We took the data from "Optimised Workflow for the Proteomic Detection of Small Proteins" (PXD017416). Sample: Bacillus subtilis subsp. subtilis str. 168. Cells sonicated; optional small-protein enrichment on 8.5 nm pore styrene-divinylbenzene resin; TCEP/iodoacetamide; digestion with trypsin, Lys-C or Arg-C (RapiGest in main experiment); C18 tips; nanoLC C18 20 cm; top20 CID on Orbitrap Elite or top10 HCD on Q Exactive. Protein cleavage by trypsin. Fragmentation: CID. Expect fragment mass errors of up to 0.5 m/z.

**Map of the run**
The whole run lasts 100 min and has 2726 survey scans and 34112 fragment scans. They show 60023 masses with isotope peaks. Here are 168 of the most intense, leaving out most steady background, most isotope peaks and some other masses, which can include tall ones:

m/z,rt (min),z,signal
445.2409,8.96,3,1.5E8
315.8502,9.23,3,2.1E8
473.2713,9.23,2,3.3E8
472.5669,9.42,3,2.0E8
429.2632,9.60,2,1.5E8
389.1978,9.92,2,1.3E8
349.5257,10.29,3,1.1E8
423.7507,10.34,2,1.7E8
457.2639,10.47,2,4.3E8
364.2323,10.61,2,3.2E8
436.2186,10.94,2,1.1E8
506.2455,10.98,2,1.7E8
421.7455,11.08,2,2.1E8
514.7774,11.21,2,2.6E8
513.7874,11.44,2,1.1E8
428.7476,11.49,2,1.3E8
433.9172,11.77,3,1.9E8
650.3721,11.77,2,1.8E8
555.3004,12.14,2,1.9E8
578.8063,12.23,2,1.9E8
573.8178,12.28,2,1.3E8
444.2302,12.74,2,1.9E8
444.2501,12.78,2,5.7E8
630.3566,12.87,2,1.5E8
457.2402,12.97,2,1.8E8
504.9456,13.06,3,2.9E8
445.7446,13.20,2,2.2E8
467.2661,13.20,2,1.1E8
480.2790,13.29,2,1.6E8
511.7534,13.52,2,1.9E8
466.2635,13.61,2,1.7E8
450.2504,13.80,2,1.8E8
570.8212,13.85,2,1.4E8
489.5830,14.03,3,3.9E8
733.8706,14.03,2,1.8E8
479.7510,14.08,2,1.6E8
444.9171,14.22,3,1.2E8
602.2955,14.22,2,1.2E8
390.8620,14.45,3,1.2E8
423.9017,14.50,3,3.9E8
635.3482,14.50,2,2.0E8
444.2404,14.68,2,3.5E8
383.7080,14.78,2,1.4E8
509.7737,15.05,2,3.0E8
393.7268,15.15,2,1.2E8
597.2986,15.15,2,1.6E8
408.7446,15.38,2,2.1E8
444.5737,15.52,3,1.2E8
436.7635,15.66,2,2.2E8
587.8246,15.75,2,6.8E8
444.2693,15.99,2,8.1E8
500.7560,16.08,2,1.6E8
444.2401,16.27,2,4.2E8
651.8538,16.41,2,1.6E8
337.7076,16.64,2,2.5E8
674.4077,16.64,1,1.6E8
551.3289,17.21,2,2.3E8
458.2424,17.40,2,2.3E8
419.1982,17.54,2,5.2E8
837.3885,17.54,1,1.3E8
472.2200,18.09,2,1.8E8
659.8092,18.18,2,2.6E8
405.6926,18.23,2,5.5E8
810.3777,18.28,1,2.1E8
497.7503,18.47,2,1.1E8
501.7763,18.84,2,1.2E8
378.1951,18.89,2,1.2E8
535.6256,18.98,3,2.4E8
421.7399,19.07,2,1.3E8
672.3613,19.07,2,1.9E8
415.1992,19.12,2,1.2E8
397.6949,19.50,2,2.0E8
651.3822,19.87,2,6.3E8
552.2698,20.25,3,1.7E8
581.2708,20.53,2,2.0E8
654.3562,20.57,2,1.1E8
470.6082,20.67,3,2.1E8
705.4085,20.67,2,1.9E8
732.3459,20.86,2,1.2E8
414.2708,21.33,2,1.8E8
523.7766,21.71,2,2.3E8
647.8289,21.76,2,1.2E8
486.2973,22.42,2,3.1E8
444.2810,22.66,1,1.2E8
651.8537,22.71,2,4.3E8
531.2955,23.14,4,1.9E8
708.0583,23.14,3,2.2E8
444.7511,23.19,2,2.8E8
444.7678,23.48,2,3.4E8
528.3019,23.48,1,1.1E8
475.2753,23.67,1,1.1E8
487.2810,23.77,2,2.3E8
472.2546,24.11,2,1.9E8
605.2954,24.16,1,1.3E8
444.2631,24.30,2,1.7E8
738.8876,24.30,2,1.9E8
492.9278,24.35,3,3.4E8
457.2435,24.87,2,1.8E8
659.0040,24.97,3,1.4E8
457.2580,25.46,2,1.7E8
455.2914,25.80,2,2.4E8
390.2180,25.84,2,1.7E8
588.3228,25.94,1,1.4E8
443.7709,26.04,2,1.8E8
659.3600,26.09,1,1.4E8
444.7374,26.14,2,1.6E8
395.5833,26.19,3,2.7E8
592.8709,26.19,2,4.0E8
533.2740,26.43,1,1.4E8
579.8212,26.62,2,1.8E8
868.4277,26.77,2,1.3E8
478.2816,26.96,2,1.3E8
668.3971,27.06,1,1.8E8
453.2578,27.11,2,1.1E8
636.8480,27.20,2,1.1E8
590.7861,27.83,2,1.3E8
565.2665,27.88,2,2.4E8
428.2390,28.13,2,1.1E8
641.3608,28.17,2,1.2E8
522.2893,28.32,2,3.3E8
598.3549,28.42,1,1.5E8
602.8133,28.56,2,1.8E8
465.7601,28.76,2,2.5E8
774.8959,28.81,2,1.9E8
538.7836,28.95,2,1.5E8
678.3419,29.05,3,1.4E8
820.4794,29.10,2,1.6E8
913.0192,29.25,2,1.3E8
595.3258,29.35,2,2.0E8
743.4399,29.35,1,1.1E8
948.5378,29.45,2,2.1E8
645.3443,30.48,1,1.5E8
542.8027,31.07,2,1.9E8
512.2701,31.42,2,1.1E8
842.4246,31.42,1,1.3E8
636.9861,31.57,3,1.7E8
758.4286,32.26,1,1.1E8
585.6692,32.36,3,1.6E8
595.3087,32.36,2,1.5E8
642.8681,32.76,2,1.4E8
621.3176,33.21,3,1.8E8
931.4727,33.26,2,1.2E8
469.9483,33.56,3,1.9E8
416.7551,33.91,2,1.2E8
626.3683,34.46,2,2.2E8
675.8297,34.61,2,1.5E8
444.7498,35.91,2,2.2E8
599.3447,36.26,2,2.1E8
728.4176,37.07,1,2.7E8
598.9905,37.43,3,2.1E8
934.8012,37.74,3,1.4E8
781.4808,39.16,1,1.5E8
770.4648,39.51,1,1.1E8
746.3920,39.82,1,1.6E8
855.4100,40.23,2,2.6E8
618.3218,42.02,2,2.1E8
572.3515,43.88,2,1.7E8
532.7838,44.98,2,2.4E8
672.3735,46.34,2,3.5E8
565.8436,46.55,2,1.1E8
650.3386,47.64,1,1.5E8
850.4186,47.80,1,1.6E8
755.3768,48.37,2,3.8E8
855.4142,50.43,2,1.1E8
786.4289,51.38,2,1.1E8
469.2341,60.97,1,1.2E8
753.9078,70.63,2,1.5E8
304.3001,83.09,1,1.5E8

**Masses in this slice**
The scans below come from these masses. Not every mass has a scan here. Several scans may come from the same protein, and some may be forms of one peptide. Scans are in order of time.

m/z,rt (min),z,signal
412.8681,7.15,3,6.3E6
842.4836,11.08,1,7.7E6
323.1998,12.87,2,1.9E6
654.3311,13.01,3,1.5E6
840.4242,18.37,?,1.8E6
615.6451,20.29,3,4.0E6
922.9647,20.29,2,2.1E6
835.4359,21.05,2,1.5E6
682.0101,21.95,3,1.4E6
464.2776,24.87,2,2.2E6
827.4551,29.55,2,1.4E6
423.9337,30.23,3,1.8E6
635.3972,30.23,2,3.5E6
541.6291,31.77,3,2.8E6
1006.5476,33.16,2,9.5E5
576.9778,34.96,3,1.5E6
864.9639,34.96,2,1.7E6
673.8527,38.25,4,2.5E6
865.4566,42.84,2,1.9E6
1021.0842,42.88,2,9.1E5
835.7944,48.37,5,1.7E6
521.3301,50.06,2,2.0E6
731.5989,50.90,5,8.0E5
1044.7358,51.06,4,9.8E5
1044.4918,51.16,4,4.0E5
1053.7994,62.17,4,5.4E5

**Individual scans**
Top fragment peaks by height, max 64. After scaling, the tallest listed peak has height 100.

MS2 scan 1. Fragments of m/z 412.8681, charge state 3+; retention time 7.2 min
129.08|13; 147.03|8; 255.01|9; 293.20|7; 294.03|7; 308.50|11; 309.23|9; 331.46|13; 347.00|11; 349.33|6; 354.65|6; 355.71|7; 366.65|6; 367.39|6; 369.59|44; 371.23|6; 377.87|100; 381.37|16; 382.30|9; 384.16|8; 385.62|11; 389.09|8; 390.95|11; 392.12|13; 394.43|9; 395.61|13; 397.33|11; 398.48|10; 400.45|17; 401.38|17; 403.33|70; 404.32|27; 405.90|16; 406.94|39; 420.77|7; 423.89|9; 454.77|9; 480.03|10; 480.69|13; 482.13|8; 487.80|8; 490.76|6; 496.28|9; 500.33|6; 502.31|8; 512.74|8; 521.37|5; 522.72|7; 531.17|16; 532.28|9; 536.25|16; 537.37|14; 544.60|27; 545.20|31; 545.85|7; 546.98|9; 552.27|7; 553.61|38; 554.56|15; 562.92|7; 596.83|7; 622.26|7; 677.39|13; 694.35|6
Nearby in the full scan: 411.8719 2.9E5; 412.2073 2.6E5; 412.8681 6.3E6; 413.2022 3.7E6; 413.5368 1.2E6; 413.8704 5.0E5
Proposed sequence: no reliable match

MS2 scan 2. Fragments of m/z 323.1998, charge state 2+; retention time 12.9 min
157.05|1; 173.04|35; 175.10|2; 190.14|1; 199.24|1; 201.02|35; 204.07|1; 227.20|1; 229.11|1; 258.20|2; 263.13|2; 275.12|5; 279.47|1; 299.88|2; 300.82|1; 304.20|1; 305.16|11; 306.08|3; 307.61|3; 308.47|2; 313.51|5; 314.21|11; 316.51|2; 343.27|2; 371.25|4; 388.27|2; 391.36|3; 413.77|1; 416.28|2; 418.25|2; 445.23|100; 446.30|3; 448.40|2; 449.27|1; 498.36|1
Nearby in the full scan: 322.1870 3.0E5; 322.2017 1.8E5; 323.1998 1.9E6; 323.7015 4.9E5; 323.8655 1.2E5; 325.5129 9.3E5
Proposed sequence: LSVAGAK (prob. 50%)
Peak annotations: 275.12 = y3 | 445.23 = y5 | 201.02 = b2 | 371.25 = b4 | 173.04 = a2 | 314.21 = precursor-H2O²⁺ | 446.30 = y5 M+1

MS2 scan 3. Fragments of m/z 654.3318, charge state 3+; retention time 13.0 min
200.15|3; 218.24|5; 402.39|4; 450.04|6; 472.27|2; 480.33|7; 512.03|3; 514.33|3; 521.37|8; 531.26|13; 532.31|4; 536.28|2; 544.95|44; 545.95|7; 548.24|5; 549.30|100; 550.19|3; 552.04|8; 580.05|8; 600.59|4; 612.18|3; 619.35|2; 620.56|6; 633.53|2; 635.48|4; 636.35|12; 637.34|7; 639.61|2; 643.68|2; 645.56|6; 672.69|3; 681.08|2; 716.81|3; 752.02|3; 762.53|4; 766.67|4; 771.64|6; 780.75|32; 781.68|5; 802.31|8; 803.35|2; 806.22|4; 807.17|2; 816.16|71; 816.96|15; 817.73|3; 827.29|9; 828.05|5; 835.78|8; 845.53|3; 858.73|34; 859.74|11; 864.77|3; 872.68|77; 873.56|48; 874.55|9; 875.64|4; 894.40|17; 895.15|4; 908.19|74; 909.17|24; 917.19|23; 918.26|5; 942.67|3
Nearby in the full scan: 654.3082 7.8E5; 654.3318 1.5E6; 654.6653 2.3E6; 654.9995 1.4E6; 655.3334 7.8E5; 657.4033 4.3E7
Proposed sequence: GAYPGRAAEERGQSEAIAK (prob. 99%)
Peak annotations: 218.24 = y2 | 531.26 = y5 | 480.33 = y9²⁺ | 544.95 = y10²⁺ | 835.78 = y16²⁺ | 917.19 = y17²⁺ | 780.75 = b15²⁺ | 816.16 = b16²⁺ | 872.68 = b17²⁺ | 908.19 = b18²⁺ | 200.15 = y2-H2O | 532.31 = y5 M+1

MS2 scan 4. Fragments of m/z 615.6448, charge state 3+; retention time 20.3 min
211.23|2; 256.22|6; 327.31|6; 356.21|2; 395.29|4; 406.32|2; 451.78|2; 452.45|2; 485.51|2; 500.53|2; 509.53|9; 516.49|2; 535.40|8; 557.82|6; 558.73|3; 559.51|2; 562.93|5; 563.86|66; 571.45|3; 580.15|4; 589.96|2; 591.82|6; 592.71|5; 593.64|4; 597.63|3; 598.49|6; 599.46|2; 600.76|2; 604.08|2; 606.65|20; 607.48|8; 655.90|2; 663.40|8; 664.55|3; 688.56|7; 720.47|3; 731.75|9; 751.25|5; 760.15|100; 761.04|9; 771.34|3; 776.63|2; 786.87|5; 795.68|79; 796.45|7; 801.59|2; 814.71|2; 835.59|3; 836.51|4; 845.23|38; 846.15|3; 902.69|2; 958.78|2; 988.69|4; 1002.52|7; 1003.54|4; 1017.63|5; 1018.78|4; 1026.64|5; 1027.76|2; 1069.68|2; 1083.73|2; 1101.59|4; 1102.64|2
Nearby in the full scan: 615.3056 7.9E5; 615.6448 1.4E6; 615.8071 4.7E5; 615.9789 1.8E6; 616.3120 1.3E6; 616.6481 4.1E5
Proposed sequence: GVVAGSKPEDELQETSAK (prob. 99%)
Peak annotations: 406.32 = y4 | 663.40 = y6 | 776.63 = y7 | 731.75 = y13²⁺ | 760.15 = y14²⁺ | 795.68 = y15²⁺ | 845.23 = y16²⁺ | 563.86 = y16³⁺ | 256.22 = b3 | 327.31 = b4 | 1069.68 = b11 | 720.47 = b14²⁺ | 814.71 = b16²⁺ | 664.55 = y6 M+1

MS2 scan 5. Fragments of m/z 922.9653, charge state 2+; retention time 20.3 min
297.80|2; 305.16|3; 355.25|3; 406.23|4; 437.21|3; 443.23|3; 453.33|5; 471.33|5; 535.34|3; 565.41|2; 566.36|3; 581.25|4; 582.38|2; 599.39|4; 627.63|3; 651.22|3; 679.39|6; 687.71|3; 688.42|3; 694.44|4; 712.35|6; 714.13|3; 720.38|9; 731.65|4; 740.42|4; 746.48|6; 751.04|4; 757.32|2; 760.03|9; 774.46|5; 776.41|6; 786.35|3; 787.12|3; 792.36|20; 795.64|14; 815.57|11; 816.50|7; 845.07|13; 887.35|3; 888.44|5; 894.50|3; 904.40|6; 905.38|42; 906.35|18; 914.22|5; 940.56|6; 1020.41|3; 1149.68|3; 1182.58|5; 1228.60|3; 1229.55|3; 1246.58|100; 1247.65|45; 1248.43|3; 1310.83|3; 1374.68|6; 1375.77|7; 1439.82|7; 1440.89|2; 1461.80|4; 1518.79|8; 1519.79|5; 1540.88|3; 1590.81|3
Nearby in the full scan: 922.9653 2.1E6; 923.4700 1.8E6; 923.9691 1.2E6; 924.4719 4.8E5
Same neutral mass as scan 4, at another charge and at about the same time. The peaks in common include that scan's b14²⁺, y4, y7, y14²⁺, y15²⁺ and y16²⁺.
Proposed sequence: GVVAGSKPEDELQETSAK (prob. 99%)
Peak annotations: 305.16 = y3 | 406.23 = y4 | 535.34 = y5 | 776.41 = y7 | 905.38 = y8 | 1020.41 = y9 | 1246.58 = y11 | 1374.68 = y12 | 1461.80 = y13 | 1518.79 = y14 | 760.03 = y14²⁺ | 795.64 = y15²⁺ | 845.07 = y16²⁺ | 894.50 = y17²⁺ | 471.33 = b6 | 599.39 = b7 | 940.56 = b10 | 1182.58 = b12 | 1439.82 = b14 | 720.38 = b14²⁺ | 1540.88 = b15 | 887.35 = y8-H2O | 888.44 = y8-NH3 | 1228.60 = y11-H2O | 453.33 = b6-H2O | 581.25 = b7-H2O | 679.39 = b8-NH3 | 443.23 = a6 | 906.35 = y8 M+1 | 1247.65 = y11 M+1 | 1440.89 = b14 M+1 | 1519.79 = y14 M+1

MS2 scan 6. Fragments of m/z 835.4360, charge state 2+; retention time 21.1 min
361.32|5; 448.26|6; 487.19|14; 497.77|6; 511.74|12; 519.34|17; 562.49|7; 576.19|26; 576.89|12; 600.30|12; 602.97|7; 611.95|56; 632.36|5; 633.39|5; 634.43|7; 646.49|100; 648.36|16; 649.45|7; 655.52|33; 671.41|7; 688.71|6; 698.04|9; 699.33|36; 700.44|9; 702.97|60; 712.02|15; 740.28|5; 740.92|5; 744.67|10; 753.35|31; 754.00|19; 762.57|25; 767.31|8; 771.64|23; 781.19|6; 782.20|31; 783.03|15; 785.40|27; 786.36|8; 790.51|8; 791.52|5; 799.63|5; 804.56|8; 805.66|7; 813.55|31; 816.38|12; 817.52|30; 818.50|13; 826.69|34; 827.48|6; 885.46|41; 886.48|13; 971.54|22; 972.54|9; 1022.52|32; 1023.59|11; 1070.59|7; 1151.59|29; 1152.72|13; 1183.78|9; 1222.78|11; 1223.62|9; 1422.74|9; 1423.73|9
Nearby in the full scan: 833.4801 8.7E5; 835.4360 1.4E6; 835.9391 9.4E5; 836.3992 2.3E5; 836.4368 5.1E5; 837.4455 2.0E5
Proposed sequence: TNRDIVWHEASITK (prob. 99%)
Peak annotations: 361.32 = y3 | 448.26 = y4 | 519.34 = y5 | 648.36 = y6 | 785.40 = y7 | 971.54 = y8 | 1070.59 = y9 | 1183.78 = y10 | 487.19 = b4 | 600.30 = b5 | 699.33 = b6 | 885.46 = b7 | 1022.52 = b8 | 511.74 = b8²⁺ | 1151.59 = b9 | 611.95 = b10²⁺ | 655.52 = b11²⁺ | 1422.74 = b12 | 712.02 = b12²⁺ | 762.57 = b13²⁺ | 767.31 = y7-H2O | 671.41 = a6 | 826.69 = precursor-H2O²⁺ | 649.45 = y6 M+1 | 700.44 = b6 M+1 | 786.36 = y7 M+1 | 886.48 = b7 M+1 | 972.54 = y8 M+1 | 1023.59 = b8 M+1 | 1152.72 = b9 M+1 | 1423.73 = b12 M+1

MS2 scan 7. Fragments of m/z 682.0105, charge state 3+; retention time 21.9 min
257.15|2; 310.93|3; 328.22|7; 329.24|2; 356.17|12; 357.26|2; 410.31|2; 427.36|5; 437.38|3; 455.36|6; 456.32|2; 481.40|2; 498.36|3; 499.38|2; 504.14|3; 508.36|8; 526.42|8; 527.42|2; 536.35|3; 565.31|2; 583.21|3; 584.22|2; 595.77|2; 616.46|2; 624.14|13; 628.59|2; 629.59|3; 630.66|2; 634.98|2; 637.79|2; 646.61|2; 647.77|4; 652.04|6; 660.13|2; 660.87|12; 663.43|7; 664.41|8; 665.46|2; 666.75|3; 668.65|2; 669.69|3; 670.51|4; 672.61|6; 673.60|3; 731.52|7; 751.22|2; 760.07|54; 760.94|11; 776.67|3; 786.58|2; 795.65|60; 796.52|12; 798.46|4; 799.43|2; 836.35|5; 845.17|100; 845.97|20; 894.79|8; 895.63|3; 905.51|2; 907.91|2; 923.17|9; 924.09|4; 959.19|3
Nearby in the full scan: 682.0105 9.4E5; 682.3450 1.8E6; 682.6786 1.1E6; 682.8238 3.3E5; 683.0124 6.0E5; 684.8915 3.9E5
Relative to scan 5, this peptide measures about 199.09 Da heavier. The peaks in common include that scan's y8, y14²⁺, y15²⁺, y16²⁺ and y17²⁺. Moved by the same mass: that scan's b6 to 670.51 (b9 here), b7 to 798.46 (b10 here).
Proposed sequence: AGAGVVAGSKPEDELQETSAK (prob. 99%)
Peak annotations: 663.43 = y6 | 905.51 = y8 | 624.14 = y11²⁺ | 731.52 = y13²⁺ | 760.07 = y14²⁺ | 795.65 = y15²⁺ | 845.17 = y16²⁺ | 894.79 = y17²⁺ | 923.17 = y18²⁺ | 356.17 = b5 | 455.36 = b6 | 526.42 = b7 | 670.51 = b9 | 798.46 = b10 | 634.98 = b14²⁺ | 437.38 = b6-H2O | 508.36 = b7-H2O | 357.26 = b5 M+1 | 456.32 = b6 M+1 | 527.42 = b7 M+1 | 799.43 = b10 M+1

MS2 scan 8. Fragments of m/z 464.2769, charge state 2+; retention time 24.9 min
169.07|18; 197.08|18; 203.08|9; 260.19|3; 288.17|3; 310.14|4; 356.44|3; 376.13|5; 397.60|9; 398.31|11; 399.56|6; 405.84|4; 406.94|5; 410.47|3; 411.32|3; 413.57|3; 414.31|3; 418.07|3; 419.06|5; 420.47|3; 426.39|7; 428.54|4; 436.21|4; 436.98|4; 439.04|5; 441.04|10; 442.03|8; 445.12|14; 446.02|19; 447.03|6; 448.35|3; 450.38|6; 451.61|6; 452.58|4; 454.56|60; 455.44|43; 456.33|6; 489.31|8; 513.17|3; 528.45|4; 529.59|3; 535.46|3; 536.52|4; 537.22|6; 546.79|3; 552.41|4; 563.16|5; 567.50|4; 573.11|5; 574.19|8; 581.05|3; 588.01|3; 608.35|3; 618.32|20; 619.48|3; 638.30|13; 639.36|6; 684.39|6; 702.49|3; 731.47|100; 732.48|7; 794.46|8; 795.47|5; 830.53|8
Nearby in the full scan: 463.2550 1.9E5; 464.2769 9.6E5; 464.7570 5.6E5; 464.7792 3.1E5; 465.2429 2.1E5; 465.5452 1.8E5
Proposed sequence: PVIELQTK (prob. 98%)
Peak annotations: 376.13 = y3 | 489.31 = y4 | 618.32 = y5 | 731.47 = y6 | 830.53 = y7 | 197.08 = b2 | 552.41 = b5 | 169.07 = a2 | 619.48 = y5 M+1 | 732.48 = y6 M+1

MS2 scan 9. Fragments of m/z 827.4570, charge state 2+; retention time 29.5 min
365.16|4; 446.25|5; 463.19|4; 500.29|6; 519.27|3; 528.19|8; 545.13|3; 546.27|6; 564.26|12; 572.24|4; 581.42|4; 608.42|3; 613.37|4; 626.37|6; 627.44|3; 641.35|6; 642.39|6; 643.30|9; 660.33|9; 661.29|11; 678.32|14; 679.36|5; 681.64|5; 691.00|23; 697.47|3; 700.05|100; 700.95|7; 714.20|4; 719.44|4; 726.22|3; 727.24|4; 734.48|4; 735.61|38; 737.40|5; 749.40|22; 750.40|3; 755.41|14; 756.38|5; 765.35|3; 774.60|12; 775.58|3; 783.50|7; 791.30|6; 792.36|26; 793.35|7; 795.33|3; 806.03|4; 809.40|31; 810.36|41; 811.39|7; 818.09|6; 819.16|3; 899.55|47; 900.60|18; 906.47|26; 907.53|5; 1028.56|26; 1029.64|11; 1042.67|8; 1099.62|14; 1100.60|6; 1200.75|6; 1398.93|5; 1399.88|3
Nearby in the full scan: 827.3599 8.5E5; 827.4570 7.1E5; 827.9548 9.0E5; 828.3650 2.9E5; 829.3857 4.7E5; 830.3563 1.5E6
Proposed sequence: IAAPTTAEPGTVVAVEK (prob. 99%)
Peak annotations: 446.25 = y4 | 899.55 = y9 | 1028.56 = y10 | 1099.62 = y11 | 1200.75 = y12 | 1398.93 = y14 | 700.05 = y14²⁺ | 735.61 = y15²⁺ | 755.41 = b8 | 528.19 = y5-NH3 | 691.00 = y14-H2O²⁺ | 608.42 = b7-H2O | 737.40 = b8-H2O | 756.38 = b8 M+1 | 900.60 = y9 M+1 | 1029.64 = y10 M+1 | 1100.60 = y11 M+1 | 1399.88 = y14 M+1

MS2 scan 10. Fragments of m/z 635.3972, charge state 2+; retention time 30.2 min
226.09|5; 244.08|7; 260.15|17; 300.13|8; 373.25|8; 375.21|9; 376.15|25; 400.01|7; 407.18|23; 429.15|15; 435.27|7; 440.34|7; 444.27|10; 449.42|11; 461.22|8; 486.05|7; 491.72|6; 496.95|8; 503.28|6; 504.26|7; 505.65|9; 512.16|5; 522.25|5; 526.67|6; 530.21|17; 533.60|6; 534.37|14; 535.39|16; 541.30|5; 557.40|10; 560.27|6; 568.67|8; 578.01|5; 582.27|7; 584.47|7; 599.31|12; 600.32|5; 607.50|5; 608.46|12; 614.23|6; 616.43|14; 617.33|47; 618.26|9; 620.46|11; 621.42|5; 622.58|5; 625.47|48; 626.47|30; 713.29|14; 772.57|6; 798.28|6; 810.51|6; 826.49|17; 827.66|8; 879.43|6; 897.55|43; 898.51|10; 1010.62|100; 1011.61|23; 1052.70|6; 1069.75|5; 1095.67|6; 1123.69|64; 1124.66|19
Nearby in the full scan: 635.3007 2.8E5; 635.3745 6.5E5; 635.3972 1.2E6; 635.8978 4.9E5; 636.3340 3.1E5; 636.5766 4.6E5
Proposed sequence: SIVQRELALIK (prob. 99%)
Peak annotations: 260.15 = y2 | 373.25 = y3 | 444.27 = y4 | 557.40 = y5 | 1069.75 = y9 | 535.39 = y9²⁺ | 300.13 = b3 | 584.47 = b5 | 713.29 = b6 | 826.49 = b7 | 897.55 = b8 | 449.42 = b8²⁺ | 1010.62 = b9 | 1123.69 = b10 | 1052.70 = y9-NH3 | 879.43 = b8-H2O | 1095.67 = a10 | 827.66 = b7 M+1 | 898.51 = b8 M+1 | 1011.61 = b9 M+1 | 1124.66 = b10 M+1

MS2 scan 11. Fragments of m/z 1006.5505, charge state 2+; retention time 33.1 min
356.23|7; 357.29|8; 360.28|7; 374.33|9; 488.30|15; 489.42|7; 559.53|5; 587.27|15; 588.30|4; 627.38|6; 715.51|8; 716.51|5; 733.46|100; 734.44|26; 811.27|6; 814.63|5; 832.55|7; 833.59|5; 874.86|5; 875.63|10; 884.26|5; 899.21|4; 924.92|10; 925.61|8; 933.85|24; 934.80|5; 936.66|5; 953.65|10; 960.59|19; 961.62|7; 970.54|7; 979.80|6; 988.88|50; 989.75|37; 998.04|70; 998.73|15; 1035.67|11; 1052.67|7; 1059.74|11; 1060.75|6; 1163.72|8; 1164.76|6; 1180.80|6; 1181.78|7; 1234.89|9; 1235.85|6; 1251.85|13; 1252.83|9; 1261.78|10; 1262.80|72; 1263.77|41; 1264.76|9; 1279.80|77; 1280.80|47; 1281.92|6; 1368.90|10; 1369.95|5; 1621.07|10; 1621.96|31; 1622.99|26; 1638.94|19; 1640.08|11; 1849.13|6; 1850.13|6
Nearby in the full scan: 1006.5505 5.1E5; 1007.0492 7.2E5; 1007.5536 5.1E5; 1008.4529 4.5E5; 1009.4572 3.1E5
Proposed sequence: QSGQSRPLVVGAVPFDQVK (prob. 99%)
Peak annotations: 374.33 = y3 | 733.46 = y6 | 832.55 = y7 | 960.59 = y9 | 1059.74 = y10 | 1368.90 = y13 | 899.21 = y17²⁺ | 488.30 = b5 | 953.65 = b9 | 1052.67 = b10 | 1180.80 = b12 | 1279.80 = b13 | 1638.94 = b16 | 356.23 = y3-H2O | 357.29 = y3-NH3 | 715.51 = y6-H2O | 814.63 = y7-H2O | 627.38 = b6-NH3 | 936.66 = b9-NH3 | 1035.67 = b10-NH3 | 1163.72 = b12-NH3 | 1261.78 = b13-H2O | 1262.80 = b13-NH3 | 1621.07 = b16-H2O | 1621.96 = b16-NH3 | 1849.13 = b18-NH3 | 925.61 = a9 | 1251.85 = a13 | 933.85 = b18²⁺ or y18-H2O²⁺ | 998.04 = precursor-H2O²⁺ | 734.44 = y6 M+1 | 833.59 = y7 M+1 | 961.62 = y9 M+1 | 1060.75 = y10 M+1 | 1164.76 = b12-NH3 M+1 | 1263.77 = b13-NH3 M+1 | 1280.80 = b13 M+1 | 1369.95 = y13 M+1 | 1622.99 = b16-NH3 M+1 | 1640.08 = b16 M+1 | 1850.13 = b18-NH3 M+1

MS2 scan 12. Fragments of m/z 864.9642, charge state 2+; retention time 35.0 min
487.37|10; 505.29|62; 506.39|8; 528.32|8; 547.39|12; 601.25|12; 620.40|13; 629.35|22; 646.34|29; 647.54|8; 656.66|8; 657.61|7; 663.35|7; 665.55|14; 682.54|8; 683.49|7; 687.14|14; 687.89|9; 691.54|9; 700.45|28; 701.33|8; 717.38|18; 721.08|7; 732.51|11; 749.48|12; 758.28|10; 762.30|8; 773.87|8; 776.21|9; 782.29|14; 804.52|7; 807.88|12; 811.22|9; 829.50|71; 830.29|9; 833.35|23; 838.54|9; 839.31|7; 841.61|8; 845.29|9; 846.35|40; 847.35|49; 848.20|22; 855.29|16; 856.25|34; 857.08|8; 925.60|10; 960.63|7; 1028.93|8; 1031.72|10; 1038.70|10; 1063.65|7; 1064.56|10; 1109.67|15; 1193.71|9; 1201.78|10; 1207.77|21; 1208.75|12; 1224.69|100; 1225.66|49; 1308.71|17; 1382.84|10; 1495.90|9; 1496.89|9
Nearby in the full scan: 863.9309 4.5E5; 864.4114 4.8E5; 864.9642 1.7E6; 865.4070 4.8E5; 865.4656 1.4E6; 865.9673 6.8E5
Proposed sequence: NGVEQGLARIADGTLSK (prob. 99%)
Peak annotations: 505.29 = y5 | 620.40 = y6 | 691.54 = y7 | 804.52 = y8 | 960.63 = y9 | 1031.72 = y10 | 1201.78 = y12 | 665.55 = y13²⁺ | 528.32 = b5 | 925.60 = b9 | 1038.70 = b10 | 1109.67 = b11 | 1224.69 = b12 | 1382.84 = b14 | 1495.90 = b15 | 487.37 = y5-H2O | 656.66 = y13-H2O²⁺ | 721.08 = y14-H2O²⁺ | 1207.77 = b12-NH3 | 856.25 = precursor-H2O²⁺ | 506.39 = y5 M+1 | 1208.75 = b12-NH3 M+1 | 1225.66 = b12 M+1 | 1496.89 = b15 M+1

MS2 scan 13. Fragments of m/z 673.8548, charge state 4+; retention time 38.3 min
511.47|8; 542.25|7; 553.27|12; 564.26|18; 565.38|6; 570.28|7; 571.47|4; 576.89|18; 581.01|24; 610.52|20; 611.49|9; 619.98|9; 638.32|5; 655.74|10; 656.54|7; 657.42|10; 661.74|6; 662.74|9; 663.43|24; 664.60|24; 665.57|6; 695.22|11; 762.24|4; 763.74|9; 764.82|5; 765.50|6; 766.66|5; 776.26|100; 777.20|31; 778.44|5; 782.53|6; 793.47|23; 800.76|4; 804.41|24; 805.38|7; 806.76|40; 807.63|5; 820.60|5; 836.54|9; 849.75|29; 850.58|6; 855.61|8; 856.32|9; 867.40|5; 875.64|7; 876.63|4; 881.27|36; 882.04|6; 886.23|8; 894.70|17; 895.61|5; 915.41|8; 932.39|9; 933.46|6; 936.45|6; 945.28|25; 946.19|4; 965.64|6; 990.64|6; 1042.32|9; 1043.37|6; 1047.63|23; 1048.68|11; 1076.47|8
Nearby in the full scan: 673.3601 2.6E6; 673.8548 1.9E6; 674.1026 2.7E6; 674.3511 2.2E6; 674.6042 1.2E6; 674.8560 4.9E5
Proposed sequence: AARLVVPEEVRWSGPLQFDHEEK (prob. 90%)
Peak annotations: 542.25 = y4 | 657.42 = y5 | 804.41 = y6 | 932.39 = y7 | 576.89 = y14³⁺ | 619.98 = y15³⁺ | 1042.32 = y17²⁺ | 511.47 = b5 | 610.52 = b6 | 836.54 = b8 | 965.64 = b9 | 776.26 = b14²⁺ | 881.27 = b16²⁺ | 945.28 = b17²⁺ | 763.74 = b20³⁺ | 806.76 = b21³⁺ | 849.75 = b22³⁺ | 1047.63 = b10-NH3 | 695.22 = y17³⁺ or b12-H2O²⁺ | 611.49 = b6 M+1 | 805.38 = y6 M+1 | 933.46 = y7 M+1 | 1048.68 = b10-NH3 M+1

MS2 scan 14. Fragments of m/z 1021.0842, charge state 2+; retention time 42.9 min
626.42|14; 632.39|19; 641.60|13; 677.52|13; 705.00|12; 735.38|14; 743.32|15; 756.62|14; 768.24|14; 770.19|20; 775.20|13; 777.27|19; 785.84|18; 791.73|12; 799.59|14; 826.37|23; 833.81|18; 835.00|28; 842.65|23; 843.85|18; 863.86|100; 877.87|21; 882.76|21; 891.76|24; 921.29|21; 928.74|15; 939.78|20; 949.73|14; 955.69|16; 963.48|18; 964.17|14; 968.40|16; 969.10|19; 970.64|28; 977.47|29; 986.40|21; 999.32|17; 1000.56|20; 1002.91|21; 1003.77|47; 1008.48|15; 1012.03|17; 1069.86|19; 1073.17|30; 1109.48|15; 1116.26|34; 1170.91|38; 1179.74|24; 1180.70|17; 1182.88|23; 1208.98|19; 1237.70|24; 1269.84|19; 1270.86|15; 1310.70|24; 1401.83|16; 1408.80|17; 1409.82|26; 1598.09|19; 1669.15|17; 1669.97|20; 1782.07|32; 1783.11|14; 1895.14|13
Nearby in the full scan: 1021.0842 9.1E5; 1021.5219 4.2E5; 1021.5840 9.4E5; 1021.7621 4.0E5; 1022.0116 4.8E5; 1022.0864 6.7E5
Relative to scan 10, the neutral mass is about 771.37 Da heavier. Shared peaks include that scan's y9. Moved by the same mass, divided by the ion's charge: that scan's b7 to 1598.09 (b14 here), b8 to 1669.15 (b15 here), b9 to 1782.07 (b16 here), b10 to 1895.14 (b17 here), y9²⁺ to 921.29 (y16²⁺ here).
Proposed sequence: VTDITNQSIVQRELALIK (prob. 99%)
Peak annotations: 842.65 = y7 | 970.64 = y8 | 1069.86 = y9 | 1182.88 = y10 | 1269.84 = y11 | 756.62 = y13²⁺ | 863.86 = y15²⁺ | 921.29 = y16²⁺ | 1598.09 = b14 | 1669.15 = b15 | 1782.07 = b16 | 891.76 = b16²⁺ | 1895.14 = b17 | 626.42 = b6-H2O | 1012.03 = precursor-H2O²⁺ | 1270.86 = y11 M+1 | 1669.97 = b15 M+1 | 1783.11 = b16 M+1

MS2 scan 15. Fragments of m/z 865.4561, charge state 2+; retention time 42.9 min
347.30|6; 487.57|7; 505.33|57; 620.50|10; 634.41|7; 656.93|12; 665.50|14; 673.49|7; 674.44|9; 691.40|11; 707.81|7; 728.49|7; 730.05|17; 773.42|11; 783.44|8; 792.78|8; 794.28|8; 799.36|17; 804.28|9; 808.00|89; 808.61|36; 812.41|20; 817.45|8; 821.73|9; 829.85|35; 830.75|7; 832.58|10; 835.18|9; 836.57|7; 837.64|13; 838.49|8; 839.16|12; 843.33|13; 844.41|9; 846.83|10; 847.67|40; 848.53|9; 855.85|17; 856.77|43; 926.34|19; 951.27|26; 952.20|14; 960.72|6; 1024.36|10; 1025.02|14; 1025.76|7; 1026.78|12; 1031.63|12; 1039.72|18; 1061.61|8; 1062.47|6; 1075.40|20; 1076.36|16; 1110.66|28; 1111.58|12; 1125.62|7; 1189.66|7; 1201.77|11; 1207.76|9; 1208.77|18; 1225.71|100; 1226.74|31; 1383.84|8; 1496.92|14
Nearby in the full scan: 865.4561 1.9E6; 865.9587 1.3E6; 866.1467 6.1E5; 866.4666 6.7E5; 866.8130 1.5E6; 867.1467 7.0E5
Relative to scan 12, the neutral mass is about 0.98 Da heavier. Shared peaks include that scan's y5, y6, y7, y8, y9, y10, y12 and y13²⁺.
Proposed sequence: N(+0.98)GVEQGLARIADGTLSK (prob. 98%)
Peak annotations: 347.30 = y3 | 505.33 = y5 | 620.50 = y6 | 691.40 = y7 | 804.28 = y8 | 960.72 = y9 | 1031.63 = y10 | 1201.77 = y12 | 665.50 = y13²⁺ | 730.05 = y14²⁺ | 808.00 = y16²⁺ | 926.34 = b9 | 1039.72 = b10 | 1110.66 = b11 | 1225.71 = b12 | 1383.84 = b14 | 1496.92 = b15 | 673.49 = y7-H2O | 674.44 = y7-NH3 | 1207.76 = b12-H2O | 1208.77 = b12-NH3 | 856.77 = precursor-H2O²⁺ | 1111.58 = b11 M+1 | 1226.74 = b12 M+1

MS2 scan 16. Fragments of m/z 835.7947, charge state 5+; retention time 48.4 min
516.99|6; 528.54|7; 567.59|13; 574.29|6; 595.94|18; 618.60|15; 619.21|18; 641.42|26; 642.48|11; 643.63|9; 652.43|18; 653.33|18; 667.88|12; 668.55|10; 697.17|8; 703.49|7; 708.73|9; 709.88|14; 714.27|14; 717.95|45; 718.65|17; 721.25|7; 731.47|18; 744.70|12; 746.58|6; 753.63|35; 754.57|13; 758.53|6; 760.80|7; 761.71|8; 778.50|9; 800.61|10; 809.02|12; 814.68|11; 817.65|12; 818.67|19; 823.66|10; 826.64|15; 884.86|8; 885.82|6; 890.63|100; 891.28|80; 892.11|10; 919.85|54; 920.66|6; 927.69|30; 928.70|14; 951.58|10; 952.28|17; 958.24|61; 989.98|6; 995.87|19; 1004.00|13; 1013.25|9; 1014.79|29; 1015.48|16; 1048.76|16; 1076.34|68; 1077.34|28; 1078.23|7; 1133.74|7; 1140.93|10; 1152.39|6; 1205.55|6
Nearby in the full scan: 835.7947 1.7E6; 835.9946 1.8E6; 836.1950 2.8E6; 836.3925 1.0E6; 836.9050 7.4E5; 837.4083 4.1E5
Proposed sequence: ARNGEIPFFTGIDSPYEEPEAPELVLDSGQ(+0.98)HDREAC(+57.02)K (prob. 50%); or ARNGEIPFFTGIDSPYEEPEAPELVLDSGQHDREAC(+57.02)K via the M+1 peak (prob. 35%); or ARNGEIPFFTGIDSPYEEPEAPELVLDSGQHDR(+0.98)EAC(+57.02)K (prob. 5%)
Peak annotations, taking the likeliest candidate: 778.50 = y6 | 758.53 = y13²⁺ | 1076.34 = y19²⁺ | 717.95 = y19³⁺ | 1205.55 = y21²⁺ | 919.85 = y24³⁺ | 958.24 = y25³⁺ | 1048.76 = y28³⁺ | 641.42 = b6 | 516.99 = b9²⁺ | 1133.74 = b10 | 567.59 = b10²⁺ | 595.94 = b11²⁺ | 709.88 = b13²⁺ | 753.63 = b14²⁺ | 652.43 = b12²⁺ or y11²⁺ | 642.48 = b6 M+1

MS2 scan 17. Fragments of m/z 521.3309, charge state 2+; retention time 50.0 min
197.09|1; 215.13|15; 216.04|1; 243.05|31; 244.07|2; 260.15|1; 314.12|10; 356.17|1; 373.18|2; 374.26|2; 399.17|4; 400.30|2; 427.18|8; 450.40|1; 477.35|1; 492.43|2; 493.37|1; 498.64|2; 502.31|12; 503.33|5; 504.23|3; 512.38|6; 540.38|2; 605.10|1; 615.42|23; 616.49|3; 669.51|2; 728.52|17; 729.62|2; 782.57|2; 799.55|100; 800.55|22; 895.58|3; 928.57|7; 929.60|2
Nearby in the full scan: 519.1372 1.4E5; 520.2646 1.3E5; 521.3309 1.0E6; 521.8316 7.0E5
Proposed sequence: IEALIELLK (prob. 99%)
Peak annotations: 502.31 = y4 | 615.42 = y5 | 728.52 = y6 | 799.55 = y7 | 928.57 = y8 | 243.05 = b2 | 314.12 = b3 | 427.18 = b4 | 540.38 = b5 | 895.58 = b8 | 215.13 = a2 | 399.17 = a4 | 503.33 = y4 M+1 | 616.49 = y5 M+1 | 729.62 = y6 M+1 | 800.55 = y7 M+1 | 929.60 = y8 M+1

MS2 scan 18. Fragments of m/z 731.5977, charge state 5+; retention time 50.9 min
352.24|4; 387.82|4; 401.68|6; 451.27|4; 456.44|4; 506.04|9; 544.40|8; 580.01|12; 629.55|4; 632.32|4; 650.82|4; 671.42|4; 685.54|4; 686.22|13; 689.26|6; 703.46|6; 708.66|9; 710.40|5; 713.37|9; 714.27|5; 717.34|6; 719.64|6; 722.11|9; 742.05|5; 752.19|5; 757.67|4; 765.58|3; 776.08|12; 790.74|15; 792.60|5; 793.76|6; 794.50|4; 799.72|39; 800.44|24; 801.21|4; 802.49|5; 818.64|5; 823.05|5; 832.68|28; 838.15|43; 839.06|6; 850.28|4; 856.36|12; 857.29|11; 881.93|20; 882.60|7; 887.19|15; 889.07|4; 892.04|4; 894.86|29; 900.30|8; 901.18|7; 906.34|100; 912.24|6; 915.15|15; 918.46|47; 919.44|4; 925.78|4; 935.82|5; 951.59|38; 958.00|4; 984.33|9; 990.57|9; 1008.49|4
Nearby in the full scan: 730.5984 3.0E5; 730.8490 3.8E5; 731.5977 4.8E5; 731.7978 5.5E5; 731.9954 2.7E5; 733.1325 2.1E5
Proposed sequence: DLHEHAVVADAVAAALRPFC(+57.02)RTLEVPEKPSLIK via the M+1 peak (prob. 99%)
Peak annotations: 685.54 = y6 | 506.04 = y9²⁺ | 776.08 = y20³⁺ | 799.72 = y21³⁺ | 832.68 = y22³⁺ | 856.36 = y23³⁺ | 894.86 = y24³⁺ | 918.46 = y25³⁺ | 951.59 = y26³⁺ | 632.32 = b5 | 703.46 = b6 | 802.49 = b7 | 544.40 = b10²⁺ | 580.01 = b11²⁺ | 792.60 = b16²⁺ | 881.93 = b24³⁺ | 915.15 = b25³⁺ | 990.57 = b27³⁺

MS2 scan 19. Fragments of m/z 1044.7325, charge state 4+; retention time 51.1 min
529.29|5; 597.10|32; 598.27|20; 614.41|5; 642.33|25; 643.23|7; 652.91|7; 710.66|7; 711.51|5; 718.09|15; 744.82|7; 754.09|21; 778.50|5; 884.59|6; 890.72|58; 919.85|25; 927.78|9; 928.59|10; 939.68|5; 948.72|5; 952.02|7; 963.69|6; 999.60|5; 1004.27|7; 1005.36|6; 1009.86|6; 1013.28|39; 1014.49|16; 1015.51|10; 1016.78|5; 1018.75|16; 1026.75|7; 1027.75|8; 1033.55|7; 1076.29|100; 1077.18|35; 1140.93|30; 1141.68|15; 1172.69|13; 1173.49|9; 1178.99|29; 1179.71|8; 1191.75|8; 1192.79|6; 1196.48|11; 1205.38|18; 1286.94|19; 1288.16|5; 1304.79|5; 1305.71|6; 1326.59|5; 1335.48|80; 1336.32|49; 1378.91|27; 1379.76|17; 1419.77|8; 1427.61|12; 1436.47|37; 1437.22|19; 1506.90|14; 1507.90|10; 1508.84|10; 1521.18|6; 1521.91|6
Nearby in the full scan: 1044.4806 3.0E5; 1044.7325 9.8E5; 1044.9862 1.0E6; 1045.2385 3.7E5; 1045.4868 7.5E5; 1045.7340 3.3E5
Proposed sequence: ARN(+0.98)GEIPFFTGIDSPYEEPEAPELVLDSGQ(+0.98)HDREAC(+57.02)K (prob. 60%); or AR(+0.98)NGEIPFFTGIDSPYEEPEAPELVLDSGQ(+0.98)HDREAC(+57.02)K (prob. 10%); or ARN(+0.98)GEIPFFTGIDSPYEEPEAPELVLDSGQHDR(+0.98)EAC(+57.02)K (prob. 10%)
Peak annotations, taking the likeliest candidate: 778.50 = y6 | 963.69 = y17²⁺ | 1076.29 = y19²⁺ | 718.09 = y19³⁺ | 1140.93 = y20²⁺ | 1205.38 = y21²⁺ | 1286.94 = y22²⁺ | 1335.48 = y23²⁺ | 890.72 = y23³⁺ | 1378.91 = y24²⁺ | 919.85 = y24³⁺ | 1436.47 = y25²⁺ | 1521.91 = y27²⁺ | 1178.99 = y31³⁺ | 529.29 = b5 | 642.33 = b6 | 1033.55 = b9 | 1191.75 = b11 | 1304.79 = b12 | 1419.77 = b13 | 1506.90 = b14 | 754.09 = b14²⁺ | 948.72 = b17²⁺ | 1013.28 = b18²⁺ | 1326.59 = y23-H2O²⁺ | 1427.61 = y25-H2O²⁺ | 643.23 = b6 M+1 | 1192.79 = b11 M+1 | 1507.90 = b14 M+1

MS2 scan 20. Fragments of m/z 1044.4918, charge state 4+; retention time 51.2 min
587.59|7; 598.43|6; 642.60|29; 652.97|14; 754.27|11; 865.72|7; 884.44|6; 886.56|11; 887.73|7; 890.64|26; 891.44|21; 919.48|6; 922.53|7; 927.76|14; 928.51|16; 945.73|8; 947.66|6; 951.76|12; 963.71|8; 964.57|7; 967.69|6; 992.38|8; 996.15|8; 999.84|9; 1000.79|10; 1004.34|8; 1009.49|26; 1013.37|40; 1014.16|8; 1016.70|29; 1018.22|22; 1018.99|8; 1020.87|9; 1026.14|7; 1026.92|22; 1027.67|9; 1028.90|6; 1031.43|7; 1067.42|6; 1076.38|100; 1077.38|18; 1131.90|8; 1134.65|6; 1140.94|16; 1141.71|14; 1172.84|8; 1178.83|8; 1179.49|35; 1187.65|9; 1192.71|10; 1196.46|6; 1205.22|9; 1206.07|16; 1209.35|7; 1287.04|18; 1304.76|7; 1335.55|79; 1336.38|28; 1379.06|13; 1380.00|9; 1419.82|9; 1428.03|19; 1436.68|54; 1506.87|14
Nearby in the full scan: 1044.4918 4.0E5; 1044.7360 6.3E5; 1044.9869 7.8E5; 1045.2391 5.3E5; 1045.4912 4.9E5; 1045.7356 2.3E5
Proposed sequence: ARN(+0.98)GEIPFFTGIDSPYEEPEAPELVLDSGQHDREAC(+57.02)K (prob. 55%); or ARNGEIPFFTGIDSPYEEPEAPELVLDSGQ(+0.98)HDREAC(+57.02)K (prob. 5%)
Peak annotations, taking the likeliest candidate: 1187.65 = y10 | 1076.38 = y19²⁺ | 1205.22 = y21²⁺ | 1287.04 = y22²⁺ | 1335.55 = y23²⁺ | 890.64 = y23³⁺ | 1379.06 = y24²⁺ | 919.48 = y24³⁺ | 1178.83 = y31³⁺ | 886.56 = b8 | 1134.65 = b10 | 1304.76 = b12 | 652.97 = b12²⁺ | 1419.82 = b13 | 1506.87 = b14 | 1013.37 = b18²⁺ | 887.73 = b8 M+1

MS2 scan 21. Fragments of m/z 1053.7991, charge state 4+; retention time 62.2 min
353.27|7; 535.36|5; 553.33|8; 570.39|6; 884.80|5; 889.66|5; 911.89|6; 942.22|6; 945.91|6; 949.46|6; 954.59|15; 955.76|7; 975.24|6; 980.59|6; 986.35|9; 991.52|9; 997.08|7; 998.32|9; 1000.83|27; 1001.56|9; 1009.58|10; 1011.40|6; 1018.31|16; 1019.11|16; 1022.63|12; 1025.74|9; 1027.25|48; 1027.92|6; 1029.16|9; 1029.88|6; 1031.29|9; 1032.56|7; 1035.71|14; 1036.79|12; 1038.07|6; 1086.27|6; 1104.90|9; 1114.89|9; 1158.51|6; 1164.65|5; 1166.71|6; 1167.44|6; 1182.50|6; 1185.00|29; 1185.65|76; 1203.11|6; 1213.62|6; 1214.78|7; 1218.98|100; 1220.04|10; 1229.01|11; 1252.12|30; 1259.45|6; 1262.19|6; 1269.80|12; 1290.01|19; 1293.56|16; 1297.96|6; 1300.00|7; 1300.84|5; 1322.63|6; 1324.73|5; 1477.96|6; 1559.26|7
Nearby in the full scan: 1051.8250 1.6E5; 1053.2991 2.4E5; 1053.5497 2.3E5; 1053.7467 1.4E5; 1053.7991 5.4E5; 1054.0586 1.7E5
Proposed sequence: no confident match

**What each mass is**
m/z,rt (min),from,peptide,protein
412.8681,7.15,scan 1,no label,-
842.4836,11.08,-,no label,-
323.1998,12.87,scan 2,LSVAGAK (uncertain),"fmt, if the peptide is right"
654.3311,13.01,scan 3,GAYPGRAAEERGQSEAIAK,accA
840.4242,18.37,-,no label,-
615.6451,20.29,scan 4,GVVAGSKPEDELQETSAK,dhbC
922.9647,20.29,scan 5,GVVAGSKPEDELQETSAK,dhbC
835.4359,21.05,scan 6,TNRDIVWHEASITK,cysC
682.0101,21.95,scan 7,AGAGVVAGSKPEDELQETSAK,dhbC
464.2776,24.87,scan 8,PVIELQTK,accA
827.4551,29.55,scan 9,IAAPTTAEPGTVVAVEK,fmt
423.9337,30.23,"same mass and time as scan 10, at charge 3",SIVQRELALIK,ilvH
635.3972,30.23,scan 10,SIVQRELALIK,ilvH
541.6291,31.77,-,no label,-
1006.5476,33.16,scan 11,QSGQSRPLVVGAVPFDQVK,dhbC
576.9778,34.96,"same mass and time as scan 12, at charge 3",NGVEQGLARIADGTLSK,dhbC
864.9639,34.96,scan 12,NGVEQGLARIADGTLSK,dhbC
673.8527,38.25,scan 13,AARLVVPEEVRWSGPLQFDHEEK,dhbC
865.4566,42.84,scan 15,N(+0.98)GVEQGLARIADGTLSK,dhbC
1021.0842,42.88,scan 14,VTDITNQSIVQRELALIK,ilvH
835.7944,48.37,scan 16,ARNGEIPFFTGIDSPYEEPEAPELVLDSGQ(+0.98)HDREAC(+57.02)K (modification uncertain),cysC
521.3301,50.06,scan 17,IEALIELLK,ilvH
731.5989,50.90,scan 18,DLHEHAVVADAVAAALRPFC(+57.02)RTLEVPEKPSLIK via the M+1 peak,dhbC
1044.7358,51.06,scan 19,ARN(+0.98)GEIPFFTGIDSPYEEPEAPELVLDSGQ(+0.98)HDREAC(+57.02)K (uncertain),"cysC, if the peptide is right"
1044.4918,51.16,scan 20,ARN(+0.98)GEIPFFTGIDSPYEEPEAPELVLDSGQHDREAC(+57.02)K (uncertain),"cysC, if the peptide is right"
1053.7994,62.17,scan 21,no label,-

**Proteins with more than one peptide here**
- Scans 3 and 8: 2 peptides of Acetyl-coenzyme A carboxylase carboxyl transferase subunit alpha (accA, O34847). These scans cover residues 10-17 and 161-179 of its 325 residues.
- Scans 4, 5, 7, 11, 12, 13, 15 and 18: 6 peptides of Isochorismate synthase DhbC (dhbC, P45744). These scans cover residues 67-108, 129-145, 242-274 and 365-385 of its 398 residues.
- Scans 6 and 16: 2 peptides of Probable adenylyl-sulfate kinase (cysC, O34577). These scans cover residues 2-15 and 149-185 of its 197 residues. Scans 19 and 20 may belong here too.
- Scans 10, 14 and 17: 3 peptides of Acetolactate synthase small subunit (ilvH, P37252). These scans cover residues 74-91 and 132-140 of its 172 residues.